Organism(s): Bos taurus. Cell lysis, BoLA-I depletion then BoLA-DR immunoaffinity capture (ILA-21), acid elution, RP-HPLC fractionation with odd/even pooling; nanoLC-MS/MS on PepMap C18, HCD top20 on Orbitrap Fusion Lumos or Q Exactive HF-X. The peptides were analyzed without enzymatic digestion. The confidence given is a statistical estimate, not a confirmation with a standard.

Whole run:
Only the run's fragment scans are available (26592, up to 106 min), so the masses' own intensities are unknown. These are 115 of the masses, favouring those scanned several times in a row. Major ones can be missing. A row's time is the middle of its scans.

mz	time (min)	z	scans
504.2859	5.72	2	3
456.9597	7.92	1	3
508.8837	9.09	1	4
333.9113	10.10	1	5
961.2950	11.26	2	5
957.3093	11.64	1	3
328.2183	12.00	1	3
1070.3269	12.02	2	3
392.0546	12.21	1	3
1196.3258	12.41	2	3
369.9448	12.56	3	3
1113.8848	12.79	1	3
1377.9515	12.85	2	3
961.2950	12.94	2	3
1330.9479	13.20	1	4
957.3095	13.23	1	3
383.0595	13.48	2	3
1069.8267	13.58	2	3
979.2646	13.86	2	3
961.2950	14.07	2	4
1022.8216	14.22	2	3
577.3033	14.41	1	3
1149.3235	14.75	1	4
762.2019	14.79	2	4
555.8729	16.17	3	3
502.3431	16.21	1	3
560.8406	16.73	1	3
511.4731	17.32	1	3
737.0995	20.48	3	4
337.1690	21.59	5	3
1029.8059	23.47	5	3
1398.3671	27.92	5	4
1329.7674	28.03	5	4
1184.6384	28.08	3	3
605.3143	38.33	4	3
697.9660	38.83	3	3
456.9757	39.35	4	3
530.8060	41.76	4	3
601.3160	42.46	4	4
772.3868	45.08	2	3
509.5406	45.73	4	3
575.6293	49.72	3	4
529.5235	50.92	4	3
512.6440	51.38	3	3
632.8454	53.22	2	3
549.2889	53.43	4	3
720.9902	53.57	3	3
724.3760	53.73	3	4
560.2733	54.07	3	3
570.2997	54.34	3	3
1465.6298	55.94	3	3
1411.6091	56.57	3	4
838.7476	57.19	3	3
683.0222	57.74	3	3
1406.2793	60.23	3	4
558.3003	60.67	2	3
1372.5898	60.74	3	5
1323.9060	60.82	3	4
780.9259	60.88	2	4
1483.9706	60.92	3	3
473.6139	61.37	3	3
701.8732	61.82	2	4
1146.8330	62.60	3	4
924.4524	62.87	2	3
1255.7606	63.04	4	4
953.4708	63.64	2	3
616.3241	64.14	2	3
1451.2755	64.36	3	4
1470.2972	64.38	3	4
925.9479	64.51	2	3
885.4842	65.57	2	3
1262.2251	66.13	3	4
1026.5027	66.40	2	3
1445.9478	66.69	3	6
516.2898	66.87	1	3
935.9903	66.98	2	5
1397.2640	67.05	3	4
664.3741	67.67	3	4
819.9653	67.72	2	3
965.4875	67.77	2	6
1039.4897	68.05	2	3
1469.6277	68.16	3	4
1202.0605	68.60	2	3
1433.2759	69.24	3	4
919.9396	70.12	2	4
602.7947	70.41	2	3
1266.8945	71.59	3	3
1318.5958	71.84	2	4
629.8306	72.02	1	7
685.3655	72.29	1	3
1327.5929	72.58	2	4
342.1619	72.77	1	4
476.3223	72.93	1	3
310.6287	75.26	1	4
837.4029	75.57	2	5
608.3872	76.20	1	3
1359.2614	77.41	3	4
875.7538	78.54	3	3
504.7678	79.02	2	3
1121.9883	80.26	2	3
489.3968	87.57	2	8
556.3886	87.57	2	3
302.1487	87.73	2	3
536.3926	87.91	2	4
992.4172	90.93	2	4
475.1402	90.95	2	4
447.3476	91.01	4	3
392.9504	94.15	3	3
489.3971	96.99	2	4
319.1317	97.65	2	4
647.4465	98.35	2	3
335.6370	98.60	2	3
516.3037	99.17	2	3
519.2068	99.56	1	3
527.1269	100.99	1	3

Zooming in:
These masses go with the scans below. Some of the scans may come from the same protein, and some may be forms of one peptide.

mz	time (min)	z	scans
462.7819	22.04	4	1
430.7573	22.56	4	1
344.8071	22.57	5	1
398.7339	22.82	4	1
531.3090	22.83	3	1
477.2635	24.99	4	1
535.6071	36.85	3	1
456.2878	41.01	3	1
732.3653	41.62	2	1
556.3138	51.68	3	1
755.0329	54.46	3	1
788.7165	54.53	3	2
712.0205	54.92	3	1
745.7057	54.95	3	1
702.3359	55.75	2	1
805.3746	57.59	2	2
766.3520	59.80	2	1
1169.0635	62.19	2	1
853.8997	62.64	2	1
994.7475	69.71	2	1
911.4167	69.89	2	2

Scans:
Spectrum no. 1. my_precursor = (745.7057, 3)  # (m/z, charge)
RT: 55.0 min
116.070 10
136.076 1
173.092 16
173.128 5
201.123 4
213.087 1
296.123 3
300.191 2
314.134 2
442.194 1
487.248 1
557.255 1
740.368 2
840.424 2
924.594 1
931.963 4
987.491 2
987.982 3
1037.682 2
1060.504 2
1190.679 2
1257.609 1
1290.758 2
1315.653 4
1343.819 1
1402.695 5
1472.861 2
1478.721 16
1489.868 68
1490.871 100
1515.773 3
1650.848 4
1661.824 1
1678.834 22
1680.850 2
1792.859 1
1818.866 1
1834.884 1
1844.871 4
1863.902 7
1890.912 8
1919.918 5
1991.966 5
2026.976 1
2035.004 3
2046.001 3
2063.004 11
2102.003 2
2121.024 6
Best hit: TVPRKSDLFQDDLYPDTAGP
Certainty: strong
Could also be: none close
Protein: Coronin (CORO1C, A0AAA9SY31)
Peak assignments:
y1 116.070
imm. Y 136.076
y2 173.092
a2 173.128
b2 201.123
int(PDT-H2O) 296.123
int(PDT) 314.134
y5-H2O 442.194
y6 557.255
b17-NH3²⁺ 987.982
b12 1402.695
b13 1515.773
a14 1650.848
b14-NH3 1661.824
b14 1678.834
b16 1890.912
y17-H2O 1919.918
b17 1991.966
a18 2035.004
b18 2063.004
b19-H2O 2102.003

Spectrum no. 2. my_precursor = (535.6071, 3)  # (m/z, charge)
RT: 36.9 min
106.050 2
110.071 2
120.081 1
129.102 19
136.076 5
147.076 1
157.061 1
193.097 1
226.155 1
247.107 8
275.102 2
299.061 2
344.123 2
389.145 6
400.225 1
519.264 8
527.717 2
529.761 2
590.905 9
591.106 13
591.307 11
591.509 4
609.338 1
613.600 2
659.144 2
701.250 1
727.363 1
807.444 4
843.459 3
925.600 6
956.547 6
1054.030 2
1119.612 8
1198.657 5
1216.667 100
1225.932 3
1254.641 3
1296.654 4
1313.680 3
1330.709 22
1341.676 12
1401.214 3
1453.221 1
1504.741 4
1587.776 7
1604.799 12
Best hit: [Gln->pyro-Glu]-QYNPYLEREKGPK
Certainty: strong
Could also be: none close
Protein: TNF superfamily member 10 (TNFSF10, A0ABI0P795)
Peak assignments:
y1-H2O 129.102
imm. Y 136.076
y2-H2O 226.155
a2 247.107
b2 275.102
b3 389.145
y7 843.459
y8 956.547
y9 1119.612
y10-H2O 1198.657
y10 1216.667
y11-NH3 1313.680
y11 1330.709
parent 1604.799

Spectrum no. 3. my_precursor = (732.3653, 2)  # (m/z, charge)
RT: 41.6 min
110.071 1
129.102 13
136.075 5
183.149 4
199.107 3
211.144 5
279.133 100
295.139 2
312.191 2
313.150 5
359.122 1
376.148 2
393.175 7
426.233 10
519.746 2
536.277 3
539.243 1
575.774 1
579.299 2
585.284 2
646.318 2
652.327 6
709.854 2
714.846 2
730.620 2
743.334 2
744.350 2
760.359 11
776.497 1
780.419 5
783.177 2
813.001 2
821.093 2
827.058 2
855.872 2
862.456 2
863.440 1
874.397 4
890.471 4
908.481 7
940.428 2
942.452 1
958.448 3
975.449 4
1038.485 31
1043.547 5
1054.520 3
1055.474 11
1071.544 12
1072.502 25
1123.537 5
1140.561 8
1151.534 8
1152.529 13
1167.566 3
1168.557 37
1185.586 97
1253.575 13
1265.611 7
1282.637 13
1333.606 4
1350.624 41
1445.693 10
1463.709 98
Best hit: IPTNPEKQYNPY
Certainty: very strong
Could also be: none close
Protein: TNF superfamily member 10 (TNFSF10, A0ABI0P795)
Peak assignments:
imm. Y 136.075
a2 183.149
int(PT) 199.107
b2 211.144
y2 279.133
int(PTN-H2O) 295.139
b3 312.191
int(PTN) 313.150
y3-NH3 376.148
y3 393.175
b4 426.233
y8²⁺ 519.746
b9²⁺ 536.277
int(PTNPE) 539.243
int(PEKQY) 646.318
b6 652.327
int(PEKQYN) 760.359
b7 780.419
b8-H2O 890.471
b8 908.481
y8 1038.485
a9 1043.547
b9-NH3 1054.520
b9 1071.544
y9 1152.529
b10-H2O 1167.566
b10-NH3 1168.557
b10 1185.586
y10 1253.575
b11-NH3 1265.611
b11 1282.637
y11-NH3 1333.606
y11 1350.624
parent 1463.709

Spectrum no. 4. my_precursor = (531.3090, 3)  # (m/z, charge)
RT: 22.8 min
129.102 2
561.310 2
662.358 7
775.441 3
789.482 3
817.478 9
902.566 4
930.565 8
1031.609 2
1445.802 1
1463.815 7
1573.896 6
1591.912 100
Best hit: GPKRVAAHITGSNRK
Certainty: strong
Could also be: none close
Protein: TNF superfamily member 10 (TNFSF10, A0ABI0P795)
Peak assignments:
y1-H2O 129.102
y5 561.310
y6 662.358
y7 775.441
a8 789.482
b8 817.478
a9 902.566
b9 930.565
b10 1031.609
b14 1445.802
parent 1591.912

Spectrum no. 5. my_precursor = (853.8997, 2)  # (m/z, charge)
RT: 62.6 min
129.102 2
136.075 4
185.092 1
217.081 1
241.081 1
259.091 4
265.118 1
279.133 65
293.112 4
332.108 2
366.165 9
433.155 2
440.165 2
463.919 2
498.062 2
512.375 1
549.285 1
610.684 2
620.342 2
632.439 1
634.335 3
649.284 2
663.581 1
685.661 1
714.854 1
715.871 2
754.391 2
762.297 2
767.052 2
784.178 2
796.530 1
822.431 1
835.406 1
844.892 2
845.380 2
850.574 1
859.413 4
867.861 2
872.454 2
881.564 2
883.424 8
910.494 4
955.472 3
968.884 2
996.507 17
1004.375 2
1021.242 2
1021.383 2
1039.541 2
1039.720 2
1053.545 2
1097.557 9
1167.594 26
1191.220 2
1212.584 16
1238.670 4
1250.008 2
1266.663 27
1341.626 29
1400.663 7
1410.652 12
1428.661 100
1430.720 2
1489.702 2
Best hit: SSIRYFEITDESPY
Certainty: very strong
Could also be: none close
Protein: Coronin (CORO1C, A0AAA9SY31)
Peak assignments:
imm. Y 136.075
int(SP) 185.092
int(TD) 217.081
y2 279.133
int(DES) 332.108
y3 366.165
int(TDES) 433.155
b9²⁺ 549.285
b6 754.391
parent-H2O²⁺ 844.892
parent-NH3²⁺ 845.380
b7 883.424
b8 996.507
b9 1097.557
b10 1212.584
b11 1341.626
a12 1400.663
b12-H2O 1410.652
b12 1428.661
Likely interfering peptide: TPEELRAIEQVYEE, 2+, precursor 853.42. Ions: y3 440.165, b8 910.494, b9 1039.541, b10 1167.594, b11 1266.663

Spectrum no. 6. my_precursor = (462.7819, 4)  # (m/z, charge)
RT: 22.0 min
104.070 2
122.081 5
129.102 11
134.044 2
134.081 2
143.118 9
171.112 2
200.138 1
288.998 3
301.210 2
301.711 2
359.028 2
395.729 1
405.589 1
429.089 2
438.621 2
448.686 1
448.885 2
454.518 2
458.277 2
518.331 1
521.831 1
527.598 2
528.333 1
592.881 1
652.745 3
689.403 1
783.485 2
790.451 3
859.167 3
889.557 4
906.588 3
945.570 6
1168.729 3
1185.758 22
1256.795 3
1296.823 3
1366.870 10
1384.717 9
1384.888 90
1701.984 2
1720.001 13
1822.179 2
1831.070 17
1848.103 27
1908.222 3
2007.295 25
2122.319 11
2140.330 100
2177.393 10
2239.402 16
Best hit: KGPKRVAAHITGSNRKK
Certainty: strong
Could also be: none close
Protein: TNF superfamily member 10 (TNFSF10, A0ABI0P795)
Peak assignments:
y1-H2O 129.102
y7²⁺ 395.729
parent-H2O⁴⁺ 458.277
y6 689.403
y7 790.451
b9 945.570
b16 1701.984
y16 1720.001
parent 1848.103

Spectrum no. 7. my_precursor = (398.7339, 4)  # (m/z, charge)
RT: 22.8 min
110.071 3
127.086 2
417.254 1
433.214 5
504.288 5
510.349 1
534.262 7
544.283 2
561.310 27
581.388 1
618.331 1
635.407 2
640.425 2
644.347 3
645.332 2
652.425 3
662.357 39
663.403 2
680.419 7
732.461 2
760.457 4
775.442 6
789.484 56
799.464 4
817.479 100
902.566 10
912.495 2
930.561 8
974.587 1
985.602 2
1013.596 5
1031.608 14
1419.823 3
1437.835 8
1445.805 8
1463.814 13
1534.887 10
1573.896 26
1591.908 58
Same neutral mass as scan 4, in a different charge state and at about the same time. Recurring here: that scan's b8, b9, b10, b14, y5, y6 and y7.
Best hit: GPKRVAAHITGSNRK
Certainty: very strong
Could also be: none close
Protein: TNF superfamily member 10 (TNFSF10, A0ABI0P795)
Peak assignments:
imm. H 110.071
a2 127.086
y3 417.254
y4 504.288
y5-NH3 544.283
y5 561.310
y6-H2O 644.347
y6-NH3 645.332
a7 652.425
y6 662.357
b7 680.419
y7 775.442
a8 789.484
b8-H2O 799.464
b8 817.479
a9 902.566
y8 912.495
b9 930.561
b10-H2O 1013.596
b10 1031.608
y13-H2O 1419.823
y13 1437.835
b14 1445.805
y14 1534.887
parent 1591.908

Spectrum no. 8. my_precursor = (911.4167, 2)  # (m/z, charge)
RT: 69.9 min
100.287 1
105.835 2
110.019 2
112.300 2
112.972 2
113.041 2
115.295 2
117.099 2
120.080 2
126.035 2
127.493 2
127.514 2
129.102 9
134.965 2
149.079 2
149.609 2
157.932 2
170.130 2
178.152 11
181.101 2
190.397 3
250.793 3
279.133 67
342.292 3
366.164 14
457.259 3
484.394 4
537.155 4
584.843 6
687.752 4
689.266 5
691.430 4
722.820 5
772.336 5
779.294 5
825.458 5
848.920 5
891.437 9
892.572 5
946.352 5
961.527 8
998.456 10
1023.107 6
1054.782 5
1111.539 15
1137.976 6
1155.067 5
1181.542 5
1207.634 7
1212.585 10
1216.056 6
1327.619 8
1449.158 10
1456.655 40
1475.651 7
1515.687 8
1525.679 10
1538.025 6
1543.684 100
Relative to scan 5, this peptide measures about 115.03 Da heavier. Shared peaks include that scan's y2 and y3. Shifted by that mass: that scan's b7 to 998.456 (b8 here), b8 to 1111.539 (b9 here), b9 to 1212.585 (b10 here), b10 to 1327.619 (b11 here), b11 to 1456.655 (b12 here).
Best hit: DSSIRYFEITDESPY
Certainty: strong
Could also be: none close
Protein: Coronin (CORO1C, A0AAA9SY31)
Peak assignments:
imm. F 120.080
y2 279.133
y3 366.164
b8 998.456
b9 1111.539
b10 1212.585
b11 1327.619
b12 1456.655
y12-NH3 1515.687
b13-H2O 1525.679
b13 1543.684

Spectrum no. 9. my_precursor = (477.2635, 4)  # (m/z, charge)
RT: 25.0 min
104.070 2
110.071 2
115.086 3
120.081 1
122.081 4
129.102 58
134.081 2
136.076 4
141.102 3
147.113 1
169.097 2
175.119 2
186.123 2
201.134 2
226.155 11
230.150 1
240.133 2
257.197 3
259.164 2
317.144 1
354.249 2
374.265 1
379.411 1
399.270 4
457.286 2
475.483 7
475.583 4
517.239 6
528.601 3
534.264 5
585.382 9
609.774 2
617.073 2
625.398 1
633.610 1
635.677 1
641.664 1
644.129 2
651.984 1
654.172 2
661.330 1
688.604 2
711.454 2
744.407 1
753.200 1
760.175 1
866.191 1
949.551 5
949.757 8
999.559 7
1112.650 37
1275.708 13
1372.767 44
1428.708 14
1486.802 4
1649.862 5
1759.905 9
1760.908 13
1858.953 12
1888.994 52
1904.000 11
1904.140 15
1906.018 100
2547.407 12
Best hit: KQYNPYLEREKGPKR
Certainty: very strong
Could also be: none close
Protein: TNF superfamily member 10 (TNFSF10, A0ABI0P795)
Peak assignments:
b2-H2O²⁺ 120.081
imm. Y 136.076
y1 175.119
b2-NH3 240.133
y4 457.286
b4-NH3 517.239
b4 534.264
y5 585.382
b10²⁺ 661.330
y8 999.559
y9 1112.650
y10 1275.708
y11 1372.767
y12 1486.802
y13 1649.862
y14-H2O 1759.905
y14-NH3 1760.908
parent 1906.018

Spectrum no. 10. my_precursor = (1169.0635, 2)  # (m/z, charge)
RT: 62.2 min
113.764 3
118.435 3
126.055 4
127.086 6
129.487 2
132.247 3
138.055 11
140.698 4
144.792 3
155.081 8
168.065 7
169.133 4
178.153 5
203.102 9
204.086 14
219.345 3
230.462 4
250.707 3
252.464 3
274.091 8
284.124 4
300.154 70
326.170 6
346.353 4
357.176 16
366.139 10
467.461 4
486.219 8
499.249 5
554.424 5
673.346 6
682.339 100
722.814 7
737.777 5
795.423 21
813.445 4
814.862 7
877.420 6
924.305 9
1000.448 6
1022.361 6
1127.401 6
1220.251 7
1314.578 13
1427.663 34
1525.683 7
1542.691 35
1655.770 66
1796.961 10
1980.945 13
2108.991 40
Best hit: LDPGESKSYSYSEVLPVEGPPS
Certainty: strong
Could also be: none close
Protein: RAB6A-GEF complex partner protein 2 (RGP1, Q2T9P3)
Peak assignments:
int(PG-CO) 127.086
int(PG) 155.081
y2 203.102
int(PGE) 284.124
y3 300.154
b3 326.170
y4 357.176
y5 486.219
int(PGESK) 499.249
y7 682.339
y8 795.423
b12 1314.578
b14 1542.691
b15 1655.770
b18 1980.945
y20 2108.991

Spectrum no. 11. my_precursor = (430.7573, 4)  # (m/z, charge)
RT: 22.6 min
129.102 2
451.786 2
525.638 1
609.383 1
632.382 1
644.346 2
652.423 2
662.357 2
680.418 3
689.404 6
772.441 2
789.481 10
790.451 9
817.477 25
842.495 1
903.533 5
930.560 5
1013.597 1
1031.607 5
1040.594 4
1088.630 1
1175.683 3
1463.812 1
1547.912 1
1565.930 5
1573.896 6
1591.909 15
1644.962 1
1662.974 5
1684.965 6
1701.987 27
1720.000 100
Compared with scan 7, the neutral mass is about 128.09 Da heavier. Shared peaks include that scan's b7, b8, b9 and b10. Shifted by that mass: scan 7's b14 to 1573.896 (b15 here), y4 to 632.382 (y5 here), y5 to 689.404 (y6 here), y6 to 790.451 (y7 here), y7 to 903.533 (y8 here).
Best hit: GPKRVAAHITGSNRKK
Certainty: very strong
Could also be: none close
Protein: TNF superfamily member 10 (TNFSF10, A0ABI0P795)
Peak assignments:
y1-H2O 129.102
b6 609.383
y5 632.382
a7 652.423
b7 680.418
y6 689.404
y7-H2O 772.441
a8 789.481
y7 790.451
b8 817.477
y8 903.533
b9 930.560
b10-H2O 1013.597
b10 1031.607
y9 1040.594
b11 1088.630
y14-H2O 1547.912
y14 1565.930
b15 1573.896
y15-H2O 1644.962
y15 1662.974
parent 1720.000

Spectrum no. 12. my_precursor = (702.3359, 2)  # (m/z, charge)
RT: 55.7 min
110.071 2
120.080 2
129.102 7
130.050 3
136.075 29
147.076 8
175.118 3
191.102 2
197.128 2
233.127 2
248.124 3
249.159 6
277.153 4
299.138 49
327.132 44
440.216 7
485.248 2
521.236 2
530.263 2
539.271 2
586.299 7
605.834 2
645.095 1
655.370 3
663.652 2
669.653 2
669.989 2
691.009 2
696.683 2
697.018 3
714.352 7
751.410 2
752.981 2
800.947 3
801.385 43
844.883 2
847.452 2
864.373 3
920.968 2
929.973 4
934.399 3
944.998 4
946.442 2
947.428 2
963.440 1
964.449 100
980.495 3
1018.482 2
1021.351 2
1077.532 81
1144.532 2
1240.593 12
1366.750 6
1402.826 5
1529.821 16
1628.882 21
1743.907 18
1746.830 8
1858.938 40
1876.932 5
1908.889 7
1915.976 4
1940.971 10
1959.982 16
Best hit: YYIYSQTYFR
Certainty: very strong
Could also be: none close
Protein: TNF superfamily member 10 (TNFSF10, A0ABI0P795)
Peak assignments:
imm. F 120.080
imm. Y 136.075
y1 175.118
int(YI-CO) 249.159
int(YI) 277.153
a2 299.138
b2 327.132
b3 440.216
y3 485.248
y8-H2O²⁺ 530.263
y8²⁺ 539.271
y4 586.299
y5 714.352
y6 801.385
y7-H2O 946.442
y7-NH3 947.428
y7 964.449
y8 1077.532
y9 1240.593

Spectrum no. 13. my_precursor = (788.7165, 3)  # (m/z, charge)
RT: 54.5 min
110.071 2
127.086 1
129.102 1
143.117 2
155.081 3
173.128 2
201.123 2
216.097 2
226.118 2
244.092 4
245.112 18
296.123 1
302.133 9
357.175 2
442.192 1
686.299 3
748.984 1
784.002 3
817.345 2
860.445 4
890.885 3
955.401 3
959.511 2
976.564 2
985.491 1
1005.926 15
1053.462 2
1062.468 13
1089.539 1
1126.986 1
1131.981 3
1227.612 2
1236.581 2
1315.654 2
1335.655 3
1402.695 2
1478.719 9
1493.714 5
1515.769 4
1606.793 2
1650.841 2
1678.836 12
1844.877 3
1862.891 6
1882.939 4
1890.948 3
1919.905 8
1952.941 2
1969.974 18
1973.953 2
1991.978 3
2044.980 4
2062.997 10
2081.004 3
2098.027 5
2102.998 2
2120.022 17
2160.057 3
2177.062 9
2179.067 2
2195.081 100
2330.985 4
Relative to scan 1, the neutral mass is about 129.03 Da heavier. The peaks in common include scan 1's b2, b12, b13, b14, b17 and b18. Shifted by that mass: that scan's y6 to 686.299 (y7 here).
Best hit: TVPRKSDLFQDDLYPDTAGPE
Certainty: strong
Could also be: none close
Protein: Coronin (CORO1C, A0AAA9SY31)
Peak assignments:
a2 173.128
b2 201.123
int(AGP) 226.118
y2 245.112
y3 302.133
int(PDTAG) 442.192
y7 686.299
b12 1402.695
b13 1515.769
a14 1650.841
b14 1678.836
b17-H2O 1973.953
b17 1991.978
b18-H2O 2044.980
b18 2062.997
b19-NH3 2102.998
b19 2120.022

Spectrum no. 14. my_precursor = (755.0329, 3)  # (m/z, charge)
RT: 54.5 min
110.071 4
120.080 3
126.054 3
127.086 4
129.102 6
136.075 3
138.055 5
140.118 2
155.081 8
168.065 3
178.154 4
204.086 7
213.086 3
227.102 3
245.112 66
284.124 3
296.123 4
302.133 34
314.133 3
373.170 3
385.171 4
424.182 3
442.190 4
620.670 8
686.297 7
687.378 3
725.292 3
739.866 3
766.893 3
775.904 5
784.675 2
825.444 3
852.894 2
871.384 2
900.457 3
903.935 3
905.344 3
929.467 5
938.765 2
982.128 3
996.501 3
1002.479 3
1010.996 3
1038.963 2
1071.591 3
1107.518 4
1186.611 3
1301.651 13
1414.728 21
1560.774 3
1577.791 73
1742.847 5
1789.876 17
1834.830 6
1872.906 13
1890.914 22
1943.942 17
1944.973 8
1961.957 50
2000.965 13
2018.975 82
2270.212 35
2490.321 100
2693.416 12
Against scan 13, the neutral mass is about 101.05 Da lighter. Shared peaks include that scan's y2, y3 and y7. Shifted by that mass: scan 13's b12 to 1301.651 (b11 here), b13 to 1414.728 (b12 here), b14 to 1577.791 (b13 here), b17 to 1890.914 (b16 here), b18 to 1961.957 (b17 here).
Best hit: VPRKSDLFQDDLYPDTAGPE
Certainty: strong
Could also be: none close
Protein: Coronin (CORO1C, A0AAA9SY31)
Peak assignments:
imm. F 120.080
int(GP-CO) 127.086
imm. Y 136.075
int(GP) 155.081
int(PD) 213.086
y2-H2O 227.102
y2 245.112
y3-H2O 284.124
int(PDT-H2O) 296.123
y3 302.133
int(PDT) 314.133
y4 373.170
int(PDTA) 385.171
int(PDTAG) 442.190
y7 686.297
b9 1071.591
b10 1186.611
b11 1301.651
b12 1414.728
b13-NH3 1560.774
b13 1577.791
b15 1789.876
b16-H2O 1872.906
b16 1890.914
b17-H2O 1943.942
b17 1961.957
b18-H2O 2000.965
b18 2018.975

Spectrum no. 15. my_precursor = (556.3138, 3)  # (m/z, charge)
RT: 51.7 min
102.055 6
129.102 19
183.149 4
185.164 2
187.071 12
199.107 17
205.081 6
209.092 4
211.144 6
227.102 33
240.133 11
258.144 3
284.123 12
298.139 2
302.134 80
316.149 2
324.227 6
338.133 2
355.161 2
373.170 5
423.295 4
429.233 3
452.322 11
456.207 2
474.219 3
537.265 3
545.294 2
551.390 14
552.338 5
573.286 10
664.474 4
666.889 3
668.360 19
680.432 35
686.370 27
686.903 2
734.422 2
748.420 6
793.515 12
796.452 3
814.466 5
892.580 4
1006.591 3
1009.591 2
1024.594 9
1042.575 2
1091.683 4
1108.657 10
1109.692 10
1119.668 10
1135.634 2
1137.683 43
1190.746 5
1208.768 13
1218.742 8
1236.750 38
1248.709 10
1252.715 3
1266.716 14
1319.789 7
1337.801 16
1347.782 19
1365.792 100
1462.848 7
Best hit: KKNLFQHIVKEPAD
Certainty: strong
Could also be: none close
Protein: HSF2 protein (HSF2, A4FUA9)
Peak assignments:
imm. E 102.055
b2²⁺ 129.102
y2-H2O 187.071
int(EP-CO) 199.107
y2 205.081
int(EP-H2O) 209.092
int(EP) 227.102
int(KE-H2O) 240.133
int(KE) 258.144
y3-H2O 284.123
int(EPA) 298.139
y3 302.134
b8 1009.591
b9 1108.657
b10-H2O 1218.742
b10 1236.750
a11 1337.801
b11-H2O 1347.782
b11 1365.792
b12 1462.848

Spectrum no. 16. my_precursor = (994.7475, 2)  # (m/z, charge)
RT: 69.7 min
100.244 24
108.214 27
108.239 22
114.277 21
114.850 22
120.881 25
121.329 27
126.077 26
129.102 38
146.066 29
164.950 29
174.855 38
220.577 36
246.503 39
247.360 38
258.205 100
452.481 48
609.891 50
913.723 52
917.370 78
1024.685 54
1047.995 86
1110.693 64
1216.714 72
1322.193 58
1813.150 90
Best hit: none found

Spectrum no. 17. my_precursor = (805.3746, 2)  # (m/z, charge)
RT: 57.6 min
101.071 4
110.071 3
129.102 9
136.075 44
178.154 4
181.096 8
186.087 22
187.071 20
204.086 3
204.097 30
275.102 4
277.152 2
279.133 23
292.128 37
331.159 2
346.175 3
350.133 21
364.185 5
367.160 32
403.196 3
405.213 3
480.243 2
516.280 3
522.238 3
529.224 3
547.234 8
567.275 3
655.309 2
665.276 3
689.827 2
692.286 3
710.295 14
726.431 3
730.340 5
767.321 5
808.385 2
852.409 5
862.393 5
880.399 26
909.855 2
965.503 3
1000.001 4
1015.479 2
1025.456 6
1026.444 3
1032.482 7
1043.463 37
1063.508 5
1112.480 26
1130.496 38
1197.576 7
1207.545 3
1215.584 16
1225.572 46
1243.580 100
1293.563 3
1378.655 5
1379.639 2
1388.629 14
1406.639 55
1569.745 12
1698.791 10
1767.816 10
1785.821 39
Best hit: SKDSEYGLYSIYQG
Certainty: very strong
Could also be: none close
Protein: TNF superfamily member 10 (TNFSF10, A0ABI0P795)
Peak assignments:
imm. Q 101.071
imm. Y 136.075
y2-H2O 186.087
y2-NH3 187.071
y2 204.097
int(LY) 277.152
int(YQ) 292.128
b3 331.159
int(LYS-H2O) 346.175
y3-NH3 350.133
int(LYS) 364.185
y3 367.160
int(IYQ) 405.213
y4 480.243
b9²⁺ 522.238
b5-H2O 529.224
b5 547.234
y5 567.275
b6-H2O 692.286
b6 710.295
y6 730.340
b7 767.321
a8 852.409
b8-H2O 862.393
b8 880.399
b9-H2O 1025.456
b9-NH3 1026.444
b9 1043.463
y9 1063.508
b10-H2O 1112.480
b10 1130.496
a11 1215.584
b11-H2O 1225.572
b11 1243.580
a12 1378.655
b12-H2O 1388.629
b12 1406.639

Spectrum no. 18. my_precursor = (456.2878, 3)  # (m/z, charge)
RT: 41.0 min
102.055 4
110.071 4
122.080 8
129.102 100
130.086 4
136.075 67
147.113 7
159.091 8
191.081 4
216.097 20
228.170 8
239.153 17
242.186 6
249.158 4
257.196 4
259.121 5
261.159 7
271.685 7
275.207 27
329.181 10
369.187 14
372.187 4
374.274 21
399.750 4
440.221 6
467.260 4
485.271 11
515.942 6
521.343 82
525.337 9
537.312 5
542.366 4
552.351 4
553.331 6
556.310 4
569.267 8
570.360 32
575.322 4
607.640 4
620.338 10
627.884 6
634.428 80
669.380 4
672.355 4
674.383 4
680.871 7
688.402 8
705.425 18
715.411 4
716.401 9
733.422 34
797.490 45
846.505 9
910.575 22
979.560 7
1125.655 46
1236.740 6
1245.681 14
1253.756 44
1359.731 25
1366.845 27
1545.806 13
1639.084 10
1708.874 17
Best hit: LKSQLYLFVKK
Certainty: very strong
Could also be: none close
Protein: TNF superfamily member 10 (TNFSF10, A0ABI0P795)
Peak assignments:
y1-H2O 129.102
y1-NH3 130.086
imm. Y 136.075
y1 147.113
int(SQ) 216.097
int(VK) 228.170
b2 242.186
y2-H2O 257.196
int(LF) 261.159
y2 275.207
int(SQL) 329.181
y3 374.274
y4 521.343
a5 542.366
b5-H2O 552.351
b5-NH3 553.331
b5 570.360
y5 634.428
a6 705.425
b6-H2O 715.411
b6-NH3 716.401
b6 733.422
y6 797.490
b7 846.505
y7 910.575
y9 1125.655
y10-NH3 1236.740
y10 1253.756
parent 1366.845

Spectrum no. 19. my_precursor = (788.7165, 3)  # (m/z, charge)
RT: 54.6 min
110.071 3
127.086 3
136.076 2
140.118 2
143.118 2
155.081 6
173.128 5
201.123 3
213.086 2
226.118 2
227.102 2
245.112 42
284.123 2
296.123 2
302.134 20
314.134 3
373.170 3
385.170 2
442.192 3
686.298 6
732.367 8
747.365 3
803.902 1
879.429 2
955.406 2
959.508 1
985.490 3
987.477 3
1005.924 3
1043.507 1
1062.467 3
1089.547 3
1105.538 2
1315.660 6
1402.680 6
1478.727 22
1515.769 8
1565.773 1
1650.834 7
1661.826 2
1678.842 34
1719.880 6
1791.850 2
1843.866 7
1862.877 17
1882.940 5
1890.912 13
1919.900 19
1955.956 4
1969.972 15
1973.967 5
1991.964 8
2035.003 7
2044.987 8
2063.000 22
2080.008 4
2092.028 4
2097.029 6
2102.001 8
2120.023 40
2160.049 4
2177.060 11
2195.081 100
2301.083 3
Same precursor as scan 13 and at about the same time. The peaks in common include that scan's b13, b14, b17, b18, b19, y2, y3 and y7.
Best hit: TVPRKSDLFQDDLYPDTAGPE
Certainty: strong
Could also be: none close
Protein: Coronin (CORO1C, A0AAA9SY31)
Peak assignments:
int(GP-CO) 127.086
imm. Y 136.076
int(GP) 155.081
a2 173.128
b2 201.123
int(PD) 213.086
int(AGP) 226.118
y2-H2O 227.102
y2 245.112
y3-H2O 284.123
int(PDT-H2O) 296.123
y3 302.134
int(PDT) 314.134
y4 373.170
int(PDTA) 385.170
int(PDTAG) 442.192
y7 686.298
b17-H2O²⁺ 987.477
b12 1402.680
b13 1515.769
a14 1650.834
b14-NH3 1661.826
b14 1678.842
b16 1890.912
b17-H2O 1973.967
b17 1991.964
a18 2035.003
b18-H2O 2044.987
b18 2063.000
a19 2092.028
b19-H2O 2102.001
b19 2120.023

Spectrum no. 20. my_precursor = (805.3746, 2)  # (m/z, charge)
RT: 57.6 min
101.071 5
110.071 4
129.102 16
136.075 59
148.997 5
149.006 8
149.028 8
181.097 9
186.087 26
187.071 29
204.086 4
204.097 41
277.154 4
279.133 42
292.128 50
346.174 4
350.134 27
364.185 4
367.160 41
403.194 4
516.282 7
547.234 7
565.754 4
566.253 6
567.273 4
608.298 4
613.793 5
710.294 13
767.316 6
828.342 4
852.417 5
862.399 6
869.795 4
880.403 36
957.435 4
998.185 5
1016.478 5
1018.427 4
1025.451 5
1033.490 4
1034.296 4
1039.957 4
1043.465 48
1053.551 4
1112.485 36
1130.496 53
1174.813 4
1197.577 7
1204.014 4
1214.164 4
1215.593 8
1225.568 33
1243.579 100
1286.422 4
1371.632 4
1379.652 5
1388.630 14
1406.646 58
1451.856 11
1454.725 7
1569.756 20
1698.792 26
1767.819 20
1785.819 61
The same precursor as scan 17 and at about the same time. Shared peaks include that scan's b8, b9, b10, b11, b12, y2, y3 and y5.
Best hit: SKDSEYGLYSIYQG
Certainty: very strong
Could also be: none close
Protein: TNF superfamily member 10 (TNFSF10, A0ABI0P795)
Peak assignments:
imm. Q 101.071
imm. Y 136.075
y2-H2O 186.087
y2-NH3 187.071
y2 204.097
int(LY) 277.154
int(YQ) 292.128
int(LYS-H2O) 346.174
y3-NH3 350.134
int(LYS) 364.185
y3 367.160
b5 547.234
b10²⁺ 565.754
y5 567.273
b6 710.294
b7 767.316
b8-H2O 862.399
b8 880.403
b9-H2O 1025.451
b9 1043.465
b10-H2O 1112.485
b10 1130.496
a11 1215.593
b11-H2O 1225.568
b11 1243.579
b12-H2O 1388.630
b12 1406.646

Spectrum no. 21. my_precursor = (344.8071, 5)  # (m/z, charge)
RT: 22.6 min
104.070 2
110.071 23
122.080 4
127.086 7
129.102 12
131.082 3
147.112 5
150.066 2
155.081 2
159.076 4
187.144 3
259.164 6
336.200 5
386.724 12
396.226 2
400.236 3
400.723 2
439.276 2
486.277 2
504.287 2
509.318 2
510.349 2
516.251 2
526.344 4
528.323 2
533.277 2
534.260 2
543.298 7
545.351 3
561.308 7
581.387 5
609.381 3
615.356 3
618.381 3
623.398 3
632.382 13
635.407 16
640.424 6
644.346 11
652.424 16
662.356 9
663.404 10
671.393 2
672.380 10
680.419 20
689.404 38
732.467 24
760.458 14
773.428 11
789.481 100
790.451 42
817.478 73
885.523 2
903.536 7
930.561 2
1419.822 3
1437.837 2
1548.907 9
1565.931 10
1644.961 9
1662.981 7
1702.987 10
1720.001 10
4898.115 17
The same neutral mass as scan 11, in a different charge state and at about the same time. Shared peaks include that scan's b8, b9, y5, y6, y7, y8, y14 and y15.
Best hit: GPKRVAAHITGSNRKK
Certainty: very strong
Could also be: none close
Protein: TNF superfamily member 10 (TNFSF10, A0ABI0P795)
Peak assignments:
imm. H 110.071
a2 127.086
y1-H2O 129.102
int(TG-CO) 131.082
y1 147.112
b2 155.081
int(TG) 159.076
y6-H2O²⁺ 336.200
y7-H2O²⁺ 386.724
b8-H2O²⁺ 400.236
b4 439.276
int(SNRK) 486.277
y4-NH3 528.323
y4 545.351
a6 581.387
b6 609.381
y5-NH3 615.356
int(PKRVAA) 623.398
y5 632.382
a7 652.424
y6-H2O 671.393
y6-NH3 672.380
b7 680.419
y6 689.404
y7-NH3 773.428
a8 789.481
y7 790.451
b8 817.478
y8-H2O 885.523
y8 903.536
b9 930.561
y13-H2O 1419.822
y13 1437.837
y14-NH3 1548.907
y14 1565.931
y15-H2O 1644.961
y15 1662.981
parent 1720.001

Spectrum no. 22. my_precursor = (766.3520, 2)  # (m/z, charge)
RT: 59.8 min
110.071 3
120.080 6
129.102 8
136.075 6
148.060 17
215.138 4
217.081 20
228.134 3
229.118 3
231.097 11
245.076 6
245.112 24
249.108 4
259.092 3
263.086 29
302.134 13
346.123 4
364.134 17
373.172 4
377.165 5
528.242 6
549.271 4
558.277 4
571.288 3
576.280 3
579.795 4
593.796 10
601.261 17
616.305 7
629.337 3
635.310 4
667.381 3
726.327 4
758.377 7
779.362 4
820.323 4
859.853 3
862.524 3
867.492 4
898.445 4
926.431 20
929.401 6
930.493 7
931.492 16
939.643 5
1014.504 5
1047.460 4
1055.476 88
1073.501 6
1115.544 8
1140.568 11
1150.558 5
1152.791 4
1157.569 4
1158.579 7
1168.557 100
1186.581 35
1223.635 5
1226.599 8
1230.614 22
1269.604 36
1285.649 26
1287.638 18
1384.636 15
Best hit: GDSSIRYFEITDE
Certainty: very strong
Could also be: none close
Protein: Coronin (CORO1C, A0AAA9SY31)
Peak assignments:
imm. F 120.080
imm. Y 136.075
y1 148.060
int(IT) 215.138
int(TD) 217.081
y2-H2O 245.076
y2 263.086
y3-H2O 346.123
y3 364.134
b9²⁺ 528.242
b6 616.305
b11²⁺ 635.310
b7 779.362
b8 926.431
b9 1055.476
a10 1140.568
b10-H2O 1150.558
b10 1168.557
b11 1269.604
b12 1384.636
Likely interfering peptide: TPM[Oxidation]LMRALPMAGPE, 2+, precursor 765.88. Ions: y2 245.112, y3 302.134, y4 373.172, y6 601.261, b8 930.493, b10 1158.579

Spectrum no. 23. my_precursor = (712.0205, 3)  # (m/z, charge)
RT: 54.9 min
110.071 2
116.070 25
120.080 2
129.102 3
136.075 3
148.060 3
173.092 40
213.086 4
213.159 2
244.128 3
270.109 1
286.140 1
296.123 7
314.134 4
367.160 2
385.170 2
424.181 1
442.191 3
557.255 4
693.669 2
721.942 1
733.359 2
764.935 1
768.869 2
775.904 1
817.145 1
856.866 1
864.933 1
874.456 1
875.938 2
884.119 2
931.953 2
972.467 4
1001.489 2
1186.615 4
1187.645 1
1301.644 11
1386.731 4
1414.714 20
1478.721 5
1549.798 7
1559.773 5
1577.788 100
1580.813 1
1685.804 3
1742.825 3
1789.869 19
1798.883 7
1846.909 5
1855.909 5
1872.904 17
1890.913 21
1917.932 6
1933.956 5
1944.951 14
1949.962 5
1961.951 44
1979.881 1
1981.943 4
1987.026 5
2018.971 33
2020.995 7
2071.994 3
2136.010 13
Compared with scan 1, this peptide measures about 101.06 Da lighter. Shared peaks include scan 1's y1, y2 and y6. Moved by the same mass: that scan's b12 to 1301.644 (b11 here), b13 to 1414.714 (b12 here), b14 to 1577.788 (b13 here), b16 to 1789.869 (b15 here), b17 to 1890.913 (b16 here).
Best hit: VPRKSDLFQDDLYPDTAGP
Certainty: strong
Could also be: none close
Protein: Coronin (CORO1C, A0AAA9SY31)
Peak assignments:
y1 116.070
imm. F 120.080
imm. Y 136.075
y2 173.092
int(PD) 213.086
y3 244.128
int(PDT-H2O) 296.123
int(PDT) 314.134
int(PDTA) 385.170
y5-H2O 442.191
y6 557.255
b17-H2O²⁺ 972.467
b10 1186.615
b11 1301.644
a12 1386.731
b12 1414.714
a13 1549.798
b13-H2O 1559.773
b13 1577.788
b15 1789.869
b16-H2O 1872.904
b16 1890.913
a17 1933.956
b17 1961.951
b18 2018.971

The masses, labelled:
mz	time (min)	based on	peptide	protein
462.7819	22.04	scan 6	KGPKRVAAHITGSNRKK	TNFSF10
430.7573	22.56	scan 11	GPKRVAAHITGSNRKK	TNFSF10
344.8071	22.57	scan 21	GPKRVAAHITGSNRKK	TNFSF10
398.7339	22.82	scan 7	GPKRVAAHITGSNRK	TNFSF10
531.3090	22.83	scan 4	GPKRVAAHITGSNRK	TNFSF10
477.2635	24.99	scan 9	KQYNPYLEREKGPKR	TNFSF10
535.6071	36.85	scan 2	[Gln->pyro-Glu]-QYNPYLEREKGPK	TNFSF10
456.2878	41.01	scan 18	LKSQLYLFVKK	TNFSF10
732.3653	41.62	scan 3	IPTNPEKQYNPY	TNFSF10
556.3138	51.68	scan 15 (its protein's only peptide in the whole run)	KKNLFQHIVKEPAD	HSF2 (rests on one peptide)
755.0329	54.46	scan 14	VPRKSDLFQDDLYPDTAGPE	CORO1C
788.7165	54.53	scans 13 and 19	TVPRKSDLFQDDLYPDTAGPE	CORO1C
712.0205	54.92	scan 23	VPRKSDLFQDDLYPDTAGP	CORO1C
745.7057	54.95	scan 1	TVPRKSDLFQDDLYPDTAGP	CORO1C
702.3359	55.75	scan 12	YYIYSQTYFR	TNFSF10
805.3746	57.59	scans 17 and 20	SKDSEYGLYSIYQG	TNFSF10
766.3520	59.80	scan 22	GDSSIRYFEITDE	CORO1C
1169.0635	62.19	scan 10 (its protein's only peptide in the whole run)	LDPGESKSYSYSEVLPVEGPPS	RGP1 (rests on one peptide)
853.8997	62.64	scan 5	SSIRYFEITDESPY	CORO1C
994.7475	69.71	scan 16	unassigned	-
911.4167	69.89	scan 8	DSSIRYFEITDESPY	CORO1C

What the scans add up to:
- Scans 1, 5, 8, 13, 14, 19, 22 and 23: 7 peptides of Coronin (CORO1C, A0AAA9SY31). These scans cover residues 325-340 and 388-408 of its 513 residues.
- Scans 2, 3, 4, 6, 7, 9, 11, 12, 17, 18, 20 and 21: 9 peptides of TNF superfamily member 10 (TNFSF10, A0ABI0P795). These scans cover residues 139-149, 159-191, 240-249 and 298-311 of its 347 residues.